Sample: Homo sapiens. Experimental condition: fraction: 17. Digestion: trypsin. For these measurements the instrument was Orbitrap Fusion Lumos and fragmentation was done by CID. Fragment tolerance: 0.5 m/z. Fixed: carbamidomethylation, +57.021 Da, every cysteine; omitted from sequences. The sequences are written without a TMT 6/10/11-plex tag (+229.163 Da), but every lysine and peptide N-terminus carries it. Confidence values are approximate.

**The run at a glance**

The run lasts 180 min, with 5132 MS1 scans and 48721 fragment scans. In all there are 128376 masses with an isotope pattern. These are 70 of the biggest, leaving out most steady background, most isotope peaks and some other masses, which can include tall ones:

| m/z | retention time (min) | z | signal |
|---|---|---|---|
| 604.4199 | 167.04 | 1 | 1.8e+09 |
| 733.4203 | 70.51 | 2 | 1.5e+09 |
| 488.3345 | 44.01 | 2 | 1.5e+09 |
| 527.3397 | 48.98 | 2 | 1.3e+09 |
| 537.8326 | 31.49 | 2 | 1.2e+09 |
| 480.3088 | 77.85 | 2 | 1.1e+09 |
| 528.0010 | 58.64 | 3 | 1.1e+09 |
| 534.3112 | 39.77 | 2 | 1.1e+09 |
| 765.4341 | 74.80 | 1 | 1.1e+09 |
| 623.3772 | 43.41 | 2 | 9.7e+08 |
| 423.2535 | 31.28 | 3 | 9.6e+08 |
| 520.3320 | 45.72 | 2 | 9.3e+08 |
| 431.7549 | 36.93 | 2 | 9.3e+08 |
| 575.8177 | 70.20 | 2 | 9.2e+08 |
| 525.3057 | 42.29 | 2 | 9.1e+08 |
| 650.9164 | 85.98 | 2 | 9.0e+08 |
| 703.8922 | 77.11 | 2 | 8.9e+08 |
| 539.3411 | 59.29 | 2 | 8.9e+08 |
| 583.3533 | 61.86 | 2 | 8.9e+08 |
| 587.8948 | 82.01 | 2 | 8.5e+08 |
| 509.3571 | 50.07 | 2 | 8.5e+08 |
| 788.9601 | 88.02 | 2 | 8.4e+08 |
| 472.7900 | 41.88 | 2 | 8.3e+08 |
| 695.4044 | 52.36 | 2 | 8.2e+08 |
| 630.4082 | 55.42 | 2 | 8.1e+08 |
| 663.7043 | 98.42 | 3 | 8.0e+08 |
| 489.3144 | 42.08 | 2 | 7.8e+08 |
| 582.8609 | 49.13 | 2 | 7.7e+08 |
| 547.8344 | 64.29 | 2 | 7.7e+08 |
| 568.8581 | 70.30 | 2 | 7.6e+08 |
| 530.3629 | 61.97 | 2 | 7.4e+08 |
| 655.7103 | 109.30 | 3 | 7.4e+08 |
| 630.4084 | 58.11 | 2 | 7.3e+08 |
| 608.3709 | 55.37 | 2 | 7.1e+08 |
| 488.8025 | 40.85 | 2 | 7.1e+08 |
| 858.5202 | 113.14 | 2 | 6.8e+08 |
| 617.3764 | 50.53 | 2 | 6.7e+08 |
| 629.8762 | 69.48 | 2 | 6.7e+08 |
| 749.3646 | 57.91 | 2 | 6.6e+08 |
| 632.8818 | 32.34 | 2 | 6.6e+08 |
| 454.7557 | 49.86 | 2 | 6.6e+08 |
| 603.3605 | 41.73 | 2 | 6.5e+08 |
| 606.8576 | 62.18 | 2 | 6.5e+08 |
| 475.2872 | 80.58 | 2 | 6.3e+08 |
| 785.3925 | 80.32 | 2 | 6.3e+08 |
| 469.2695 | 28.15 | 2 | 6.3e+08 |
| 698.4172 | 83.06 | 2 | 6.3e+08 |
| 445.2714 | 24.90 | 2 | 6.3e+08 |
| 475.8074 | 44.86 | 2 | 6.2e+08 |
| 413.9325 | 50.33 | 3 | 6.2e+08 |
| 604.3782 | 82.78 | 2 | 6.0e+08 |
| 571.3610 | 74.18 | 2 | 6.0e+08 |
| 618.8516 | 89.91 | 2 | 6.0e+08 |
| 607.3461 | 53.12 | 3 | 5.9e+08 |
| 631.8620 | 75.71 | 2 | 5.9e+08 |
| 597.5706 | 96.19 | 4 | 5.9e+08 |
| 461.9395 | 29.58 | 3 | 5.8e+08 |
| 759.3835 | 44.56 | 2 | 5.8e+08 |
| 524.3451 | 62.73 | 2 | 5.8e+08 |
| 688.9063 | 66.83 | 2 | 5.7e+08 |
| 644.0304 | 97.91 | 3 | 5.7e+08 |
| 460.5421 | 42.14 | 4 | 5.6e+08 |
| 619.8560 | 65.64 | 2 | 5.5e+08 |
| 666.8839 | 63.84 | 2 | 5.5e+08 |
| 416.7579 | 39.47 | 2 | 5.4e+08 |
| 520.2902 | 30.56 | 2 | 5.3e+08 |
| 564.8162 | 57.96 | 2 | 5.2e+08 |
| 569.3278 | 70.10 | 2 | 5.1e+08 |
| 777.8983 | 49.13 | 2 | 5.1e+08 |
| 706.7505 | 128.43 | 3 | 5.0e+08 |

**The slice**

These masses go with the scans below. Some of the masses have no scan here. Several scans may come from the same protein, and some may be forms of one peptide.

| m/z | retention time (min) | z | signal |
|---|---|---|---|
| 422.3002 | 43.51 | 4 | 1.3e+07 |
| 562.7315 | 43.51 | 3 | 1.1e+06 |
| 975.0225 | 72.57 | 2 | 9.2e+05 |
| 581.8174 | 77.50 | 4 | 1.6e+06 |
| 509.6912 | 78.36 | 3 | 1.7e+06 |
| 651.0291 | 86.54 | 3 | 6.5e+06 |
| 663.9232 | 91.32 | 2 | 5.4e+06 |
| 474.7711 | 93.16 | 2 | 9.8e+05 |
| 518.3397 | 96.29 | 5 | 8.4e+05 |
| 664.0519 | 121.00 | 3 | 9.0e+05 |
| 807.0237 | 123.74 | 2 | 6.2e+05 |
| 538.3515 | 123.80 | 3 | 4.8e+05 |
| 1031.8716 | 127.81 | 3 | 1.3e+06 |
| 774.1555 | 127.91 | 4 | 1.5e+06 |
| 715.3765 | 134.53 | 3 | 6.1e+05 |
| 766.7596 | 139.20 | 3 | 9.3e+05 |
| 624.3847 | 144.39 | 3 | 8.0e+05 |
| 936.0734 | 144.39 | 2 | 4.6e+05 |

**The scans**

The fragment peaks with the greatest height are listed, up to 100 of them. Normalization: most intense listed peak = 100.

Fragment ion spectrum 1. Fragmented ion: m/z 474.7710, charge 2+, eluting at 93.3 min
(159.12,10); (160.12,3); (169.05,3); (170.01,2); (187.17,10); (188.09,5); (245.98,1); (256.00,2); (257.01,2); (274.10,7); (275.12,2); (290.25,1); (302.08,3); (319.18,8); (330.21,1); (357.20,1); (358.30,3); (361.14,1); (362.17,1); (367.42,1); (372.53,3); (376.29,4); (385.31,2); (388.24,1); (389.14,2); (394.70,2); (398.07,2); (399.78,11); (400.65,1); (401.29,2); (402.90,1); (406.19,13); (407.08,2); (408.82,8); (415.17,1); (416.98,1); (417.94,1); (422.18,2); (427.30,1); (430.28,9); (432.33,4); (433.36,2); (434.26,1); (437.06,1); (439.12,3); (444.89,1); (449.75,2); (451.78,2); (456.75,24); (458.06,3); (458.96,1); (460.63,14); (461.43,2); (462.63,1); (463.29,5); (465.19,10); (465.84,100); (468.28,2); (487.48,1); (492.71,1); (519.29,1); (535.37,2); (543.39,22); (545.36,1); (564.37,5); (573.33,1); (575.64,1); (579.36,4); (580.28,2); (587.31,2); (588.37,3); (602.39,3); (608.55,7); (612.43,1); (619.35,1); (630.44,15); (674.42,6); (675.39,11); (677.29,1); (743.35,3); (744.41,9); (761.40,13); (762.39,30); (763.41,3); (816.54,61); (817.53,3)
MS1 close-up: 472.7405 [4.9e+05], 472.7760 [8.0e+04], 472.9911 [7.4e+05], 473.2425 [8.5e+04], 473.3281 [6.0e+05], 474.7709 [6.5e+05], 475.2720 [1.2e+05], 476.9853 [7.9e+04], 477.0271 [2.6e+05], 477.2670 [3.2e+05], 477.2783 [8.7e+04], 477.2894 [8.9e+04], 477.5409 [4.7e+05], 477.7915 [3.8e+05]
Sequence: no reliable match

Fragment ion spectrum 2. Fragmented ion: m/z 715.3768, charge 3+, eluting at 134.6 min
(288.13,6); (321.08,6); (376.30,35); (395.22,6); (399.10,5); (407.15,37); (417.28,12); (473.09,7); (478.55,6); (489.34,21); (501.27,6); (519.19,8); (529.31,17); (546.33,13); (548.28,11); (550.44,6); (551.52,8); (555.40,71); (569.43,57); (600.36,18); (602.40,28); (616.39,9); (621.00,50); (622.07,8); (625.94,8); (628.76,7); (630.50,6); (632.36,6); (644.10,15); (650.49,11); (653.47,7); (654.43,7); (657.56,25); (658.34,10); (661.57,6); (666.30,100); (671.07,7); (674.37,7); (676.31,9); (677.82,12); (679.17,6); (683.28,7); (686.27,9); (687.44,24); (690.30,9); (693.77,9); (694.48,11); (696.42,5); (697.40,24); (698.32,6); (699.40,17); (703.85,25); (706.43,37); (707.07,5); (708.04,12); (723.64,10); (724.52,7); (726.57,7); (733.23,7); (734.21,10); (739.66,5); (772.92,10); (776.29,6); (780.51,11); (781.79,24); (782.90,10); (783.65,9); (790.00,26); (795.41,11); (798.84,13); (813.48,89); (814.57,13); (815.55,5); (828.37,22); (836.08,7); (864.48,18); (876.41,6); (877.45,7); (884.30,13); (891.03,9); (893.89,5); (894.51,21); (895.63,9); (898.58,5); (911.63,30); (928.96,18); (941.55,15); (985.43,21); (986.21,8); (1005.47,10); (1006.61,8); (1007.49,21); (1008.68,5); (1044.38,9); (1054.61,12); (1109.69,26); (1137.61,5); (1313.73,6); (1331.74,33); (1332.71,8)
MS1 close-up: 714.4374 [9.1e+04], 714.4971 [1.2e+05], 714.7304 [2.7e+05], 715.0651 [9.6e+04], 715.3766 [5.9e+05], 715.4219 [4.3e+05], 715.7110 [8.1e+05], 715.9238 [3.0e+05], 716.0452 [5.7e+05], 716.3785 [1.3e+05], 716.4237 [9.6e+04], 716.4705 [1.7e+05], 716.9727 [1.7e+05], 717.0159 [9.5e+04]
Sequence: GGGQANVPNLLNTMMELR
Confidence in the match: 0.99
Not ruled out: none
Source protein: Chromodomain-helicase-DNA-binding protein 7 (CHD7, Q9P2D1)
Fragment matches: 666.30 = y11²⁺ | 813.48 = b7 | 569.43 = b10²⁺ | 1331.74 = y11 | 790.00 = b14-H2O²⁺ | 697.40 = b6-NH3 | 894.51 = y7 | 1007.49 = y8 | 928.96 = b16²⁺ | 600.36 = b5 | 864.48 = b15²⁺ | 529.31 = b4 | 814.57 = b7 iso1 | 417.28 = y3 | 548.28 = y4 | 780.51 = y6 | 772.92 = y13²⁺ | 895.63 = y7 iso1 | 1332.71 = y11 iso1 | 625.94 = b11²⁺ | 877.45 = y7-NH3 | 1313.73 = y11-H2O | 288.13 = y2 | 698.32 = b6-NH3 iso1 | 876.41 = y7-H2O | 1008.68 = y8 iso1 | 696.42 = b6-H2O | 1137.61 = b10

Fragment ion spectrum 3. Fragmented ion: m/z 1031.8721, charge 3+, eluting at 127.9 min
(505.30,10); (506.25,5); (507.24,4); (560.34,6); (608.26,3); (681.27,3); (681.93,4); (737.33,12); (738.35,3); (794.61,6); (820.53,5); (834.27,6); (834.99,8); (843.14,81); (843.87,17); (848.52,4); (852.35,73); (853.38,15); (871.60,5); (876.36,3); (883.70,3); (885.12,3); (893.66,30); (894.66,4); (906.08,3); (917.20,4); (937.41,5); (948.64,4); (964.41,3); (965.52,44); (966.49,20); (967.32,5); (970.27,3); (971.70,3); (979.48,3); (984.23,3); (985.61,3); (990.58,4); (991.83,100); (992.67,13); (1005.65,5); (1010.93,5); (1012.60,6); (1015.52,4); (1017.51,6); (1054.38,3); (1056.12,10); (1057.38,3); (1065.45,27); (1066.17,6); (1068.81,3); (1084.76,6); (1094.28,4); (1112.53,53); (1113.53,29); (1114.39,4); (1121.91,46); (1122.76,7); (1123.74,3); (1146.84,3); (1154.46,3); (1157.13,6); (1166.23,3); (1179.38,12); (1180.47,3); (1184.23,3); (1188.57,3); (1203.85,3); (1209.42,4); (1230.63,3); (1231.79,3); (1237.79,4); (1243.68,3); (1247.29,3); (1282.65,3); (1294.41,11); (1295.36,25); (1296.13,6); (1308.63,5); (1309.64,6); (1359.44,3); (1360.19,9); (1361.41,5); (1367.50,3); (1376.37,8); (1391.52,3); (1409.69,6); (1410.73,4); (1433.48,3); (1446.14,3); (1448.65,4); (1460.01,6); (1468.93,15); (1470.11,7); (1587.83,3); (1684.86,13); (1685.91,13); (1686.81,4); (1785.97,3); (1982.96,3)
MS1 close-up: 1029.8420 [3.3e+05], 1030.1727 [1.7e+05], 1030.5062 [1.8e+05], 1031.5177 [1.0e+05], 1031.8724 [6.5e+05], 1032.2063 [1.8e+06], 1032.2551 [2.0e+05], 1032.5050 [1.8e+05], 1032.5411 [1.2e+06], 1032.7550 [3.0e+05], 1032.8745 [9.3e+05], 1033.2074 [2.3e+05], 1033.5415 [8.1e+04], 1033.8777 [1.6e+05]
Sequence: NYTEDIFPVTPPELEETIRDEK
Confidence in the match: 0.99
Not ruled out: none
Source protein: Ligand-dependent nuclear receptor-interacting factor 1 (LRIF1, Q5T3J3)
Fragment matches: 991.83 = y15²⁺ | 843.14 = y12²⁺ | 852.35 = b5 | 1112.53 = b7 | 1121.91 = y17²⁺ | 965.52 = b6 | 893.66 = y13²⁺ | 1113.53 = b7 iso1 | 1065.45 = y16²⁺ | 1295.36 = b20²⁺ | 966.49 = b6 iso1 | 853.38 = b5 iso1 | 1684.86 = y12 | 1685.91 = y12 iso1 | 1179.38 = y18²⁺ | 737.33 = b4 | 1294.41 = y20²⁺ | 505.30 = y2 | 1056.12 = y16-H2O²⁺ | 1409.69 = b10 | 560.34 = y7²⁺ | 794.61 = y11²⁺ | 1308.63 = b9 | 1237.79 = b19²⁺ | 990.58 = y6 | 1410.73 = b10 iso1 | 1243.68 = y19²⁺ | 1587.83 = y11 | 738.35 = b4 iso1 | 608.26 = b3 | 1785.97 = y13 | 1230.63 = y8-H2O | 1231.79 = y8-H2O iso1

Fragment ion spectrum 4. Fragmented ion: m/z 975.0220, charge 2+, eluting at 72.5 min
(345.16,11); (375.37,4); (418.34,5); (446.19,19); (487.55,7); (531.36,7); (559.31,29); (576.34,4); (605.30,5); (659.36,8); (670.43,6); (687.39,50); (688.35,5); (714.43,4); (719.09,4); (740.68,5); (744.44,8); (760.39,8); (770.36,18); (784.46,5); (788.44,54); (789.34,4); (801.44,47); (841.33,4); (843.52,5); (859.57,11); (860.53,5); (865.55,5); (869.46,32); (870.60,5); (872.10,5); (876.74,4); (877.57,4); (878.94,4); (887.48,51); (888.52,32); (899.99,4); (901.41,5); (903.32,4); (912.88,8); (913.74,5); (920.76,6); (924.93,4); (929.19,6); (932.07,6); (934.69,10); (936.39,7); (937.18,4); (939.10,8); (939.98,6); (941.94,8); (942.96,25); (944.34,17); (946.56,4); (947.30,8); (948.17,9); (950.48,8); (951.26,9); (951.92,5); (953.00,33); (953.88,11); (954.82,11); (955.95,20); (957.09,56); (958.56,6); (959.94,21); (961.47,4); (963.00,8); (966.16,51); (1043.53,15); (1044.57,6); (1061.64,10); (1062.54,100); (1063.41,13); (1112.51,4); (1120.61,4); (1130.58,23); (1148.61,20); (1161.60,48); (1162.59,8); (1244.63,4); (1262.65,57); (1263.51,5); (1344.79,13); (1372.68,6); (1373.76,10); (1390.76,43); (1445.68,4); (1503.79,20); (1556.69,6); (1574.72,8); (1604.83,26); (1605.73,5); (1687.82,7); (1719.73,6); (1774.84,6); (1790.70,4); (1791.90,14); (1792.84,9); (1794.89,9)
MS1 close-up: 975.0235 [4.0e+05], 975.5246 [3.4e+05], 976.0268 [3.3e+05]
Sequence: DTLQTVSSSPVTEISR
Confidence in the match: 0.99
Not ruled out: none
Source protein: Ligand-dependent nuclear receptor-interacting factor 1 (LRIF1, Q5T3J3)
Fragment matches: 1062.54 = y10 | 1262.65 = y12 | 788.44 = b5 | 966.16 = precursor-H2O²⁺ | 887.48 = b6 | 687.39 = b4 | 1161.60 = y11 | 801.44 = y7 | 1390.76 = y13 | 869.46 = b6-H2O | 559.31 = b3 | 1604.83 = y15 | 1130.58 = b9-H2O | 1503.79 = y14 | 1148.61 = b9 | 446.19 = b2 | 770.36 = b5-H2O | 1043.53 = b8-H2O | 1344.79 = b11 | 1063.41 = y10 iso1 | 859.57 = a6 | 345.16 = b1 | 1061.64 = b8 | 1373.76 = y13-NH3 | 1574.72 = b13 | 1162.59 = y11 iso1 | 760.39 = a5 | 659.36 = a4 | 1687.82 = b14 | 531.36 = a3 | 958.56 = y9-NH3 | 670.43 = b4-NH3 | 1774.84 = b15 | 1372.68 = y13-H2O | 1605.73 = y15 iso1 | 1263.51 = y12 iso1 | 784.46 = y7-NH3 | 688.35 = b4 iso1 | 605.30 = y5 | 418.34 = a2 | 946.56 = a7 | 375.37 = y3 | 789.34 = b5 iso1 | 1445.68 = b12 | 1244.63 = y12-H2O | 1120.61 = a9

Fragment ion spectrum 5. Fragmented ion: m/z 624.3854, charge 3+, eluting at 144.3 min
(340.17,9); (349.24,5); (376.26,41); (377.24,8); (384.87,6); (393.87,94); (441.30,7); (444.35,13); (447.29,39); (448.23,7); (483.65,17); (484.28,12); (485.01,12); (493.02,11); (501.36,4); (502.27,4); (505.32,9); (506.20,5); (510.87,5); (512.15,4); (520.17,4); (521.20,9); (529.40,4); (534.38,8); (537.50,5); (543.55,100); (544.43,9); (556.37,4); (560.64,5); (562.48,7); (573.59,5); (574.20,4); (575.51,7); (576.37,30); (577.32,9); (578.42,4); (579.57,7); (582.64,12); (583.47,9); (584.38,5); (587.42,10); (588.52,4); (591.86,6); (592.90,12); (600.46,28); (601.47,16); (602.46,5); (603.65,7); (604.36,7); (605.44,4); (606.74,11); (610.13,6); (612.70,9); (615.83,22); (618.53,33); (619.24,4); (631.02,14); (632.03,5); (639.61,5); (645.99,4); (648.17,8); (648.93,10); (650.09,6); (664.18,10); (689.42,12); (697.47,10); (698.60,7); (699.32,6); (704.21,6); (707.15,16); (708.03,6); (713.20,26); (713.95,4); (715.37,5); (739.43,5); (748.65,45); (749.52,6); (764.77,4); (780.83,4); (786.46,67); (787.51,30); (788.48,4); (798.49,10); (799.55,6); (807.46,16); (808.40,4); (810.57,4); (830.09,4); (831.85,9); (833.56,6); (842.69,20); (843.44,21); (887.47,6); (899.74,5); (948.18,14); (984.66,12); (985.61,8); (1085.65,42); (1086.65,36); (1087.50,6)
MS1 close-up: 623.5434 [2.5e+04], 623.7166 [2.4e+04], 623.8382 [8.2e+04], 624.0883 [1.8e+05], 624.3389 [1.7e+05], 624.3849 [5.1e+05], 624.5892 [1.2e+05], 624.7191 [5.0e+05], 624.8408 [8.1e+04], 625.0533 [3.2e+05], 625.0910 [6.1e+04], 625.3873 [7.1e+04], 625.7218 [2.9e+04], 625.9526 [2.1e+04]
Sequence: LQLLTWTPLEAK
Confidence in the match: 0.99
Not ruled out: none
Source protein: PAX3- and PAX7-binding protein 1 (PAXBP1, Q9Y5B6)
Fragment matches: 543.55 = b7²⁺ | 393.87 = y5²⁺ | 786.46 = y5 | 748.65 = b11²⁺ | 1085.65 = b7 | 376.26 = y1 | 447.29 = y2 | 1086.65 = b7 iso1 | 618.53 = precursor-H2O³⁺ | 576.37 = y3 | 787.51 = y5 iso1 | 713.20 = b10²⁺ | 444.35 = y6²⁺ | 984.66 = b6 | 689.42 = y4 | 493.02 = b6²⁺ | 697.47 = b4 | 798.49 = b5 | 577.32 = y3 iso1 | 985.61 = b6 iso1 | 377.24 = y1 iso1 | 448.23 = y2 iso1 | 799.55 = b5 iso1 | 887.47 = y6 | 556.37 = a3

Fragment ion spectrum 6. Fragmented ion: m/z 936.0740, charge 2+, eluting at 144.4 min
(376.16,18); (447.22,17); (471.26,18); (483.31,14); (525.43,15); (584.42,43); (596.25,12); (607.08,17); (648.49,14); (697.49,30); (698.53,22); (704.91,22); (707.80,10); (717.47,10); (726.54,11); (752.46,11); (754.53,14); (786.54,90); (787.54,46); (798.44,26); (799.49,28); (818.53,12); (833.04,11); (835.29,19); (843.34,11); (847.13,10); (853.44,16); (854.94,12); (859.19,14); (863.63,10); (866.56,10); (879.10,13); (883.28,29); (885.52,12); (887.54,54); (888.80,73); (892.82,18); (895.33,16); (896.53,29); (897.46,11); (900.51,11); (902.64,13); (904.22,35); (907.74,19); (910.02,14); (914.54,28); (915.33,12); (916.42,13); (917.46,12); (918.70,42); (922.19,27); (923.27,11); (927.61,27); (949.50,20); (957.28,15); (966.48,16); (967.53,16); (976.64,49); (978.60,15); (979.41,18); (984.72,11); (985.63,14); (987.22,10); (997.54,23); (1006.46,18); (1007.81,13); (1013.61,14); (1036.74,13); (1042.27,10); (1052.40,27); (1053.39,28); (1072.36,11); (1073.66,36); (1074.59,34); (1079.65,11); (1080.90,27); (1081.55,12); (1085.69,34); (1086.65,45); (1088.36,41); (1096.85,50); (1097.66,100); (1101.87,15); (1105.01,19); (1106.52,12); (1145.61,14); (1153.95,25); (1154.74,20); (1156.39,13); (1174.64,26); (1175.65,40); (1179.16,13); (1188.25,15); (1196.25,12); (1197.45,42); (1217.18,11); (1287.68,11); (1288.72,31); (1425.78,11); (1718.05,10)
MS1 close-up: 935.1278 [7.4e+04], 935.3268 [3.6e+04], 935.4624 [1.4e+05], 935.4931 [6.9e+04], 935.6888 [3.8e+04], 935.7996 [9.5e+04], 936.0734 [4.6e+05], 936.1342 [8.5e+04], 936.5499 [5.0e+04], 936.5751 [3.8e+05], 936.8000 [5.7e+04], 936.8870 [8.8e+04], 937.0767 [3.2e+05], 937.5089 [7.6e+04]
The same neutral mass as scan 5, at another charge and at about the same time. Shared peaks include scan 5's b4, b5, b6, b7, y1, y2, y5 and y6.
Sequence: LQLLTWTPLEAK
Confidence in the match: 0.99
Not ruled out: none
Source protein: PAX3- and PAX7-binding protein 1 (PAXBP1, Q9Y5B6)
Fragment matches: 786.54 = y5 | 887.54 = y6 | 787.54 = y5 iso1 | 584.42 = b3 | 1073.66 = y7 | 1085.69 = b7 | 697.49 = b4 | 798.44 = b5 | 1174.64 = y8 | 376.16 = y1 | 471.26 = b2 | 447.22 = y2 | 984.72 = b6 | 1287.68 = y9

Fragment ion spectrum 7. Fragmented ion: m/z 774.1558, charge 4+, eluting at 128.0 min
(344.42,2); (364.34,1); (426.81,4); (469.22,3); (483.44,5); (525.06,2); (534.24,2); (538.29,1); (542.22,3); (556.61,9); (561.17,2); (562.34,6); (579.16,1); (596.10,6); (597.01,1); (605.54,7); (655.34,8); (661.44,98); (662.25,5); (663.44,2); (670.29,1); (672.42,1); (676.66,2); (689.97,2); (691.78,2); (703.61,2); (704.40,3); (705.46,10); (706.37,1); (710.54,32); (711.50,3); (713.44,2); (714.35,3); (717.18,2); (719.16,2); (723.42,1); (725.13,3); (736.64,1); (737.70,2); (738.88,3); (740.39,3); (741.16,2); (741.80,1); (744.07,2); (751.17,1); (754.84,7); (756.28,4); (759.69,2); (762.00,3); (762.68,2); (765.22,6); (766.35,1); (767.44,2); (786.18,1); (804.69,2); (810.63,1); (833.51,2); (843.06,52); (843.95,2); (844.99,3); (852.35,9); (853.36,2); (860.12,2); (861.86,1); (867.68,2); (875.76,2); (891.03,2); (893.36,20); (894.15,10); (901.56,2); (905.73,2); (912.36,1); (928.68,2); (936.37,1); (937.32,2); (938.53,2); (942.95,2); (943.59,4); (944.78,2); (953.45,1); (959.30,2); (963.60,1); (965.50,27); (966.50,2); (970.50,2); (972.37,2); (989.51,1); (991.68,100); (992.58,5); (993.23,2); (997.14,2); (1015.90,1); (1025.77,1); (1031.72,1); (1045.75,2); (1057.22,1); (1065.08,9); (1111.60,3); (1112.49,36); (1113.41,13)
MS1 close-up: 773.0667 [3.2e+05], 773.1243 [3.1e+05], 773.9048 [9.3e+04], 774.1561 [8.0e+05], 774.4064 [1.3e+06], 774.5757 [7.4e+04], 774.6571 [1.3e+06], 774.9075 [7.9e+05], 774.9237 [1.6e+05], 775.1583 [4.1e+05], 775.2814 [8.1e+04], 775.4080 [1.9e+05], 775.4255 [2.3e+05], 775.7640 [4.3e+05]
Same neutral mass as scan 3, in a different charge state and at about the same time. Recurring here: scan 3's b5, b6, b7, y12²⁺, y13²⁺, y15²⁺ and y16²⁺.
Sequence: NYTEDIFPVTPPELEETIRDEK
Confidence in the match: 0.90
Not ruled out: none
Source protein: Ligand-dependent nuclear receptor-interacting factor 1 (LRIF1, Q5T3J3)
Fragment matches: 991.68 = y15²⁺ | 661.44 = y15³⁺ | 843.06 = y12²⁺ | 1112.49 = b7 | 710.54 = y16³⁺ | 965.50 = b6 | 893.36 = y13²⁺ | 1113.41 = b7 iso1 | 705.46 = b10²⁺ | 1065.08 = y16²⁺ | 852.35 = b5 | 853.36 = b5 iso1 | 942.95 = y14²⁺ | 966.50 = b6 iso1

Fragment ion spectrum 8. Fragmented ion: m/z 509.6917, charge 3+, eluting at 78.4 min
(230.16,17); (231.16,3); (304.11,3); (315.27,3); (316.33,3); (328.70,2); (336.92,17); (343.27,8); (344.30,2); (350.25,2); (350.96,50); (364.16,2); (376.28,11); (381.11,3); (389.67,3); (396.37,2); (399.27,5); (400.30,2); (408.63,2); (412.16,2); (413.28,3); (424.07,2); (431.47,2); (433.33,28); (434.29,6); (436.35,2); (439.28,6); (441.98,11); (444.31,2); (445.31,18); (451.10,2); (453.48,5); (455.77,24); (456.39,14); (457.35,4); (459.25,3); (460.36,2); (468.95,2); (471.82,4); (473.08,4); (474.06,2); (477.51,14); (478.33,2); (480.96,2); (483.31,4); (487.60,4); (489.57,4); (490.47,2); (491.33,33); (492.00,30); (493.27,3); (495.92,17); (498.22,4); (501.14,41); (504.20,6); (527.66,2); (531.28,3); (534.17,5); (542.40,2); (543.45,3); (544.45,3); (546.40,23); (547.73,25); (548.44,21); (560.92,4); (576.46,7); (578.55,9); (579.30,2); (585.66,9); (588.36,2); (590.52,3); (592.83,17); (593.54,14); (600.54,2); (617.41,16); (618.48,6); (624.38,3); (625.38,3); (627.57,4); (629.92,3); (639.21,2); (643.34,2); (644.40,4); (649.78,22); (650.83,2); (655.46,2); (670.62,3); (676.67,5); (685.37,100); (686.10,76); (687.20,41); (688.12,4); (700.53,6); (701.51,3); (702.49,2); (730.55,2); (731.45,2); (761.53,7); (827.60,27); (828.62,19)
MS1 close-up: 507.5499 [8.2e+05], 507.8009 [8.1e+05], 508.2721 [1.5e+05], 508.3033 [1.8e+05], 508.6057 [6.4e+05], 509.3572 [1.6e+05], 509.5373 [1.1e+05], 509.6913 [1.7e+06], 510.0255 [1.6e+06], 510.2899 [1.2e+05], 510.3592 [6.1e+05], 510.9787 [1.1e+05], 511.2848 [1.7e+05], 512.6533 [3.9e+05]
Sequence: LKPLAIGK
Confidence in the match: 0.99
Not ruled out: none
Source protein: Jerky protein homolog (JRK, O75564)
Fragment matches: 350.96 = b2²⁺ | 491.33 = b5²⁺ | 433.33 = y2 | 827.60 = y6 | 455.77 = b4²⁺ | 546.40 = y3 | 828.62 = y6 iso1 | 592.83 = y7²⁺ | 617.41 = y4 | 376.28 = y1 | 343.27 = b1 | 618.48 = y4 iso1 | 700.53 = b2 | 434.29 = y2 iso1 | 701.51 = b2 iso1 | 315.27 = a1 | 730.55 = y5

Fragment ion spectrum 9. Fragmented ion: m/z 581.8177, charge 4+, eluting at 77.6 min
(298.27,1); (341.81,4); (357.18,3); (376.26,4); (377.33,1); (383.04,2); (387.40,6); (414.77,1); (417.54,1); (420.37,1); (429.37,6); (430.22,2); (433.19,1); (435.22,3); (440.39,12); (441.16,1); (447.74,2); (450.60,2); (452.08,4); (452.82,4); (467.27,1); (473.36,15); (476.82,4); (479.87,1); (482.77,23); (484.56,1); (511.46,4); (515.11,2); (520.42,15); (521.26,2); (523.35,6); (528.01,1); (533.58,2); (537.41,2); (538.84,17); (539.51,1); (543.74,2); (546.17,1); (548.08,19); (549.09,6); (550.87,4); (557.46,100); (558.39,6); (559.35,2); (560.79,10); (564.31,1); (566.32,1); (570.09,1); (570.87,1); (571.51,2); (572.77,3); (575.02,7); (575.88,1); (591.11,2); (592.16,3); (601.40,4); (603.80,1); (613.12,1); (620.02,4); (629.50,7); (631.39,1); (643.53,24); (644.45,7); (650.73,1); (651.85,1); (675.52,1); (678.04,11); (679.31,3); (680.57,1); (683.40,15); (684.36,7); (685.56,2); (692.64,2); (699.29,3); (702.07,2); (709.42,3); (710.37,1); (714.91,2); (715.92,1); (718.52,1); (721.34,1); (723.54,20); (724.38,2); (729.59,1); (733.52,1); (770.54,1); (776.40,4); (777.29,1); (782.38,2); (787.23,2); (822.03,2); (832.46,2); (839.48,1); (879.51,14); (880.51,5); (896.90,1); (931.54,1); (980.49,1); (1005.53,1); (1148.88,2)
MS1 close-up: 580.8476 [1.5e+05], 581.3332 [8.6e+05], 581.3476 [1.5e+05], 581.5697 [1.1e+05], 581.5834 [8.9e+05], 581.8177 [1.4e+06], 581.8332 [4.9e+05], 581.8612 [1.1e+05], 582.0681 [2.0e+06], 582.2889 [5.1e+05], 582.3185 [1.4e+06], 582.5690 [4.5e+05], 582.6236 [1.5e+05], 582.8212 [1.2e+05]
Sequence: KADEVFHCPVCFK
Confidence in the match: 0.99
Not ruled out: none
Source protein: Ras-responsive element-binding protein 1 (RREB1, Q92766)
Fragment matches: 643.53 = b7²⁺ | 482.77 = b8³⁺ | 723.54 = b8²⁺ | 548.08 = b10³⁺ | 520.42 = y6²⁺ | 683.40 = y3 | 879.51 = y5 | 440.39 = y5²⁺ | 684.36 = y3 iso1 | 575.02 = b6²⁺ | 523.35 = y2 | 880.51 = y5 iso1 | 776.40 = y10²⁺ | 376.26 = y1 | 377.33 = y1 iso1

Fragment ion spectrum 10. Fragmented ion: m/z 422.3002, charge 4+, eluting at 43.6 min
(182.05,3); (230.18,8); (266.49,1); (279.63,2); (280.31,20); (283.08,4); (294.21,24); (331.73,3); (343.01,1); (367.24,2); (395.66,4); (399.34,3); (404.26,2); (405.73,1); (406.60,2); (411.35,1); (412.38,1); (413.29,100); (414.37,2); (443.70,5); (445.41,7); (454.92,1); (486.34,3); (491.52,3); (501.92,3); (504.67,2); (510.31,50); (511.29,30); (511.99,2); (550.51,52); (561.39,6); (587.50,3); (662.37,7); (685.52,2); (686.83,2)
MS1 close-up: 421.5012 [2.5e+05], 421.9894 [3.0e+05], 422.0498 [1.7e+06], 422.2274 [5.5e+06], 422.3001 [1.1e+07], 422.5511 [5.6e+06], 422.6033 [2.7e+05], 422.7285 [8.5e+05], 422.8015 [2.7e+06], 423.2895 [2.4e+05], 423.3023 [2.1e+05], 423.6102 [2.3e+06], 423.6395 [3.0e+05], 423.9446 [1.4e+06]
Sequence: KPLVGKK
Confidence in the match: 0.99
Not ruled out: none
Source protein: Large ribosomal subunit protein uL4 (RPL4, P36578)
Fragment matches: 550.51 = y6²⁺ | 294.21 = b1²⁺ | 445.41 = y4²⁺ | 399.34 = b3²⁺ | 587.50 = b1 | 501.92 = y5²⁺

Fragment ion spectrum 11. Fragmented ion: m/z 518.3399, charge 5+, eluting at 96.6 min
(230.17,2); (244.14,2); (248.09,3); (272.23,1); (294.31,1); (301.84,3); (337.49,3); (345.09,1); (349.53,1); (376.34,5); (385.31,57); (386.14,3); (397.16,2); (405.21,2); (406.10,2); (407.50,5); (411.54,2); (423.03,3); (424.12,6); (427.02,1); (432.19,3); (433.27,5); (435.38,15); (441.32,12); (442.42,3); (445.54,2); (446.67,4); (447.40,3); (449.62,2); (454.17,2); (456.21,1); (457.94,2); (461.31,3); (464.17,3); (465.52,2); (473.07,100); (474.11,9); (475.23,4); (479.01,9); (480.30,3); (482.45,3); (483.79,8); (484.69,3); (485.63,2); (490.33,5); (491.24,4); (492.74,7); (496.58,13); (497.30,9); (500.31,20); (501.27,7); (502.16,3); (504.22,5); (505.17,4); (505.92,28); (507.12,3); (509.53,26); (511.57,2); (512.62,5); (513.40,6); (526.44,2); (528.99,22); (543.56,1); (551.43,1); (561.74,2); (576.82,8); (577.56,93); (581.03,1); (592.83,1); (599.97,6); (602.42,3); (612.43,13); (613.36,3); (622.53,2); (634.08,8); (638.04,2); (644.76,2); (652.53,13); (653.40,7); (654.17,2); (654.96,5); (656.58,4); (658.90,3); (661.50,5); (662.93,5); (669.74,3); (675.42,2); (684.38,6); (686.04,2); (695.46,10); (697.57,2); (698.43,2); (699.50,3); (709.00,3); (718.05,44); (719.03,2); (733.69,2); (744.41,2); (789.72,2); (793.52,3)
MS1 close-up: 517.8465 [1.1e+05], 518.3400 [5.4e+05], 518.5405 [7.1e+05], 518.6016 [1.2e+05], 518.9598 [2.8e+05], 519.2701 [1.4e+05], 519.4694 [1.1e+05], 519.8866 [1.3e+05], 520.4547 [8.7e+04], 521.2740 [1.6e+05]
Sequence: VPGLGKPLTLPPKPEK
Confidence in the match: 0.99
Not ruled out: none
Source protein: 182 kDa tankyrase-1-binding protein (TNKS1BP1, Q9C0C2)
Fragment matches: 577.56 = y6²⁺ | 718.05 = b10²⁺ | 505.92 = b6²⁺ | 528.99 = y5²⁺ | 652.53 = b9-H2O²⁺ | 695.46 = b14³⁺ | 376.34 = y1 | 602.42 = y3

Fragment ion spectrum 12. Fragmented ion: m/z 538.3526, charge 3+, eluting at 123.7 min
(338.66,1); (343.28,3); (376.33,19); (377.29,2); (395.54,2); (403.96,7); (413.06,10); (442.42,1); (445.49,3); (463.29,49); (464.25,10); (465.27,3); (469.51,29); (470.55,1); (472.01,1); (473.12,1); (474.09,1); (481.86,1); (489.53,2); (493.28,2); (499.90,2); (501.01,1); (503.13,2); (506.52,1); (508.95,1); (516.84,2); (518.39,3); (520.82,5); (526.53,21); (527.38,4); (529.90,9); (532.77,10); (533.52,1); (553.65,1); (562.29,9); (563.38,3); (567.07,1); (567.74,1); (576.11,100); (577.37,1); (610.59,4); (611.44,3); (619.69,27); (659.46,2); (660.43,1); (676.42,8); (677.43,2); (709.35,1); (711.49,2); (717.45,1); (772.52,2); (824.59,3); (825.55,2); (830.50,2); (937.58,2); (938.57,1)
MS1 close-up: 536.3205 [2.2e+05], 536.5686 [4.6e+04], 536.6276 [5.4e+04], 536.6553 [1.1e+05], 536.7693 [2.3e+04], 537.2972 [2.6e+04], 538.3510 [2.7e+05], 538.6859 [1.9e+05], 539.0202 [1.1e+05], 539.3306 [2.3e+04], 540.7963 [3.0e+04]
Sequence: IPGITLLNVSK
Confidence in the match: 0.99
Not ruled out: none
Source protein: Large ribosomal subunit protein uL4 (RPL4, P36578)
Fragment matches: 576.11 = b9²⁺ | 463.29 = y2 | 469.51 = b7²⁺ | 619.69 = b10²⁺ | 526.53 = b8²⁺ | 376.33 = y1 | 413.06 = b6²⁺ | 464.25 = y2 iso1 | 532.77 = precursor-H2O³⁺ | 562.29 = y3 | 676.42 = y4 | 403.96 = b6-H2O²⁺ | 563.38 = y3 iso1 | 824.59 = b6 | 343.28 = b1 | 677.43 = y4 iso1 | 395.54 = y5²⁺ | 659.46 = y4-NH3 | 377.29 = y1 iso1 | 825.55 = b6 iso1

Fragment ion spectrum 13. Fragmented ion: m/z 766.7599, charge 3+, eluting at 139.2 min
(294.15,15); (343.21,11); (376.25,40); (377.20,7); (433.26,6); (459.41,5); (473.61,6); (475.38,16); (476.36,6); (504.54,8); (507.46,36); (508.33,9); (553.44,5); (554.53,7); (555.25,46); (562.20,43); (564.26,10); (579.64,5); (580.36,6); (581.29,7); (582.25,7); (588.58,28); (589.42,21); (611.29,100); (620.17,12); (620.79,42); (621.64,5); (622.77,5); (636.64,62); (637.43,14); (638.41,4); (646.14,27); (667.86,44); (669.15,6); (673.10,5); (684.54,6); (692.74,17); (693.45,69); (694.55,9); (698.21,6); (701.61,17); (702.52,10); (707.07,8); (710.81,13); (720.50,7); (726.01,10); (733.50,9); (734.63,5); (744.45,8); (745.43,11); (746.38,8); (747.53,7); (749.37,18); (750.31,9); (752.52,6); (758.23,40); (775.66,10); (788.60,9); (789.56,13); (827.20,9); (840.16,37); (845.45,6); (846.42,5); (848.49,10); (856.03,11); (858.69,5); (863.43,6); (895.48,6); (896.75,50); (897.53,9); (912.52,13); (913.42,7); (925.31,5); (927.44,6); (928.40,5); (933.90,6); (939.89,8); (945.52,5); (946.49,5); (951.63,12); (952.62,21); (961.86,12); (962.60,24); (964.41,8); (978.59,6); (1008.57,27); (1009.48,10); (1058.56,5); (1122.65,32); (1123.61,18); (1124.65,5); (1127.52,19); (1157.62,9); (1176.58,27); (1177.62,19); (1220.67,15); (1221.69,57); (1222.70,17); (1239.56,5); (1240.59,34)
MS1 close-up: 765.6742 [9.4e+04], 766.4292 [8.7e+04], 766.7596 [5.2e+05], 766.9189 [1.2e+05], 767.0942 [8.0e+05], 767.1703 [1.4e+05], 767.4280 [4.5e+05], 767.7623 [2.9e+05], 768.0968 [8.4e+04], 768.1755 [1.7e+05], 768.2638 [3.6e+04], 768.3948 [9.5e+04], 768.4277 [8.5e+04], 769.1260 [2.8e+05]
Sequence: LPPPVDCPAPLYELMK
Confidence in the match: 0.99
Not ruled out: none
Source protein: Ephrin type-A receptor 1 (EPHA1, P21709)
Fragment matches: 896.75 = b14²⁺ | 376.25 = y1 | 840.16 = b13²⁺ | 507.46 = y2 | 1122.65 = y7 | 1008.57 = b7 | 1176.58 = b9 | 646.14 = y9²⁺ | 1177.62 = b9 iso1 | 749.37 = y4 | 1123.61 = y7 iso1 | 912.52 = y5 | 620.17 = y3 | 961.86 = b15²⁺ | 343.21 = b1 | 726.01 = y10²⁺ | 1009.48 = b7 iso1 | 848.49 = b6 | 775.66 = b12²⁺ | 733.50 = b5 | 508.33 = y2 iso1 | 750.31 = y4 iso1 | 377.20 = y1 iso1 | 913.42 = y5 iso1 | 978.59 = y15²⁺ | 895.48 = y5-NH3 | 734.63 = b5 iso1

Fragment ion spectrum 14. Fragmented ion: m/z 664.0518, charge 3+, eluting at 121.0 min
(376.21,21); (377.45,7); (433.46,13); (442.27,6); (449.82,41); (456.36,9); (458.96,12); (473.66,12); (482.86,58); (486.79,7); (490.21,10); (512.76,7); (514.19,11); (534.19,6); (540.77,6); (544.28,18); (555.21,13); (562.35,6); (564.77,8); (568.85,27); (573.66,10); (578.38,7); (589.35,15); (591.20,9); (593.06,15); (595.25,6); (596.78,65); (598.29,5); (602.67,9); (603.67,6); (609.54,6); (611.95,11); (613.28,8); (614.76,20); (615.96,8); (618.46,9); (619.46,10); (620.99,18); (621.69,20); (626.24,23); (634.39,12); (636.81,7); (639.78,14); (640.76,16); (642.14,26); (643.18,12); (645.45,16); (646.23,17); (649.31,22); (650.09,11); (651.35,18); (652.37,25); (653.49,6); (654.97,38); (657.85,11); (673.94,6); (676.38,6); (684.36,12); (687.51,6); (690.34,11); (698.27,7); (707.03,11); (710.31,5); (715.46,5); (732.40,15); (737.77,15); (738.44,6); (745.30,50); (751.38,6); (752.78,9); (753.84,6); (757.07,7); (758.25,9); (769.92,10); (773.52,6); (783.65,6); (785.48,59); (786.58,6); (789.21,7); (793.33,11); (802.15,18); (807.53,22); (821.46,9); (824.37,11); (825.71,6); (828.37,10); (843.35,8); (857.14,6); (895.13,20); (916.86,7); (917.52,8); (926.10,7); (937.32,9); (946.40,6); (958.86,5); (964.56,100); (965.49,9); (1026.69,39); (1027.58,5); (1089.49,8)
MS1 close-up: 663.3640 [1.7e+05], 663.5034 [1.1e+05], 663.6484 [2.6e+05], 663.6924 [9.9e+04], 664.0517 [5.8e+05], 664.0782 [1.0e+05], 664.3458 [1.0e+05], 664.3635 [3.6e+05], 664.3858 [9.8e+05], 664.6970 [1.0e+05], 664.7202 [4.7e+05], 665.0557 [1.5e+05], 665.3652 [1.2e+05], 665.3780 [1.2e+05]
Sequence: VLLTELQPDTTYIVR
Confidence in the match: 0.90
Not ruled out: none
Source protein: Ephrin type-A receptor 1 (EPHA1, P21709)
Fragment matches: 964.56 = y8 | 785.48 = b5 | 482.86 = y8²⁺ | 449.82 = b6²⁺ | 1026.69 = b7 | 651.35 = y5 | 634.39 = y5-NH3 | 514.19 = b7²⁺ | 965.49 = y8 iso1 | 786.58 = b5 iso1 | 442.27 = b2 | 1027.58 = b7 iso1

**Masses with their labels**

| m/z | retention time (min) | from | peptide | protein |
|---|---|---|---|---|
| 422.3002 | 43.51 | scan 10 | KPLVGKK | RPL4 |
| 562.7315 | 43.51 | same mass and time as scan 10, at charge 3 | KPLVGKK | RPL4 |
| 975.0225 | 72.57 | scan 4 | DTLQTVSSSPVTEISR | LRIF1 |
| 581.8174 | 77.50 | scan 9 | KADEVFHCPVCFK | RREB1 |
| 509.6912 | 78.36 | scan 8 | LKPLAIGK | JRK |
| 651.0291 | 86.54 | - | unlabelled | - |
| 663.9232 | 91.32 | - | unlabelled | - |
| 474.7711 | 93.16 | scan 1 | unlabelled | - |
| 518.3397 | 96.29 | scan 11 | VPGLGKPLTLPPKPEK | TNKS1BP1 |
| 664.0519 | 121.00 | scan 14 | VLLTELQPDTTYIVR | EPHA1 |
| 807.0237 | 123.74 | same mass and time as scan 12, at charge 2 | IPGITLLNVSK | RPL4 |
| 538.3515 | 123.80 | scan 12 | IPGITLLNVSK | RPL4 |
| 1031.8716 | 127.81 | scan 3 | NYTEDIFPVTPPELEETIRDEK | LRIF1 |
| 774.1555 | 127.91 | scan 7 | NYTEDIFPVTPPELEETIRDEK | LRIF1 |
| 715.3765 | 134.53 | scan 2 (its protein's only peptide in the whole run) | GGGQANVPNLLNTMMELR | CHD7 (rests on one peptide) |
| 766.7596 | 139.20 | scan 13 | LPPPVDCPAPLYELMK | EPHA1 |
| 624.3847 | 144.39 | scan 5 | LQLLTWTPLEAK | PAXBP1 |
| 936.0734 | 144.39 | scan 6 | LQLLTWTPLEAK | PAXBP1 |

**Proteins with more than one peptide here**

- Scans 3, 4 and 7: 2 peptides of Ligand-dependent nuclear receptor-interacting factor 1 (LRIF1, Q5T3J3). These scans cover residues 394-409 and 723-744 of its 769 residues.
- Scans 10 and 12: 2 peptides of Large ribosomal subunit protein uL4 (RPL4, P36578). These scans cover residues 224-234 and 394-400 of its 427 residues.
- Scans 13 and 14: 2 peptides of Ephrin type-A receptor 1 (EPHA1, P21709). These scans cover residues 501-515 and 845-860 of its 976 residues.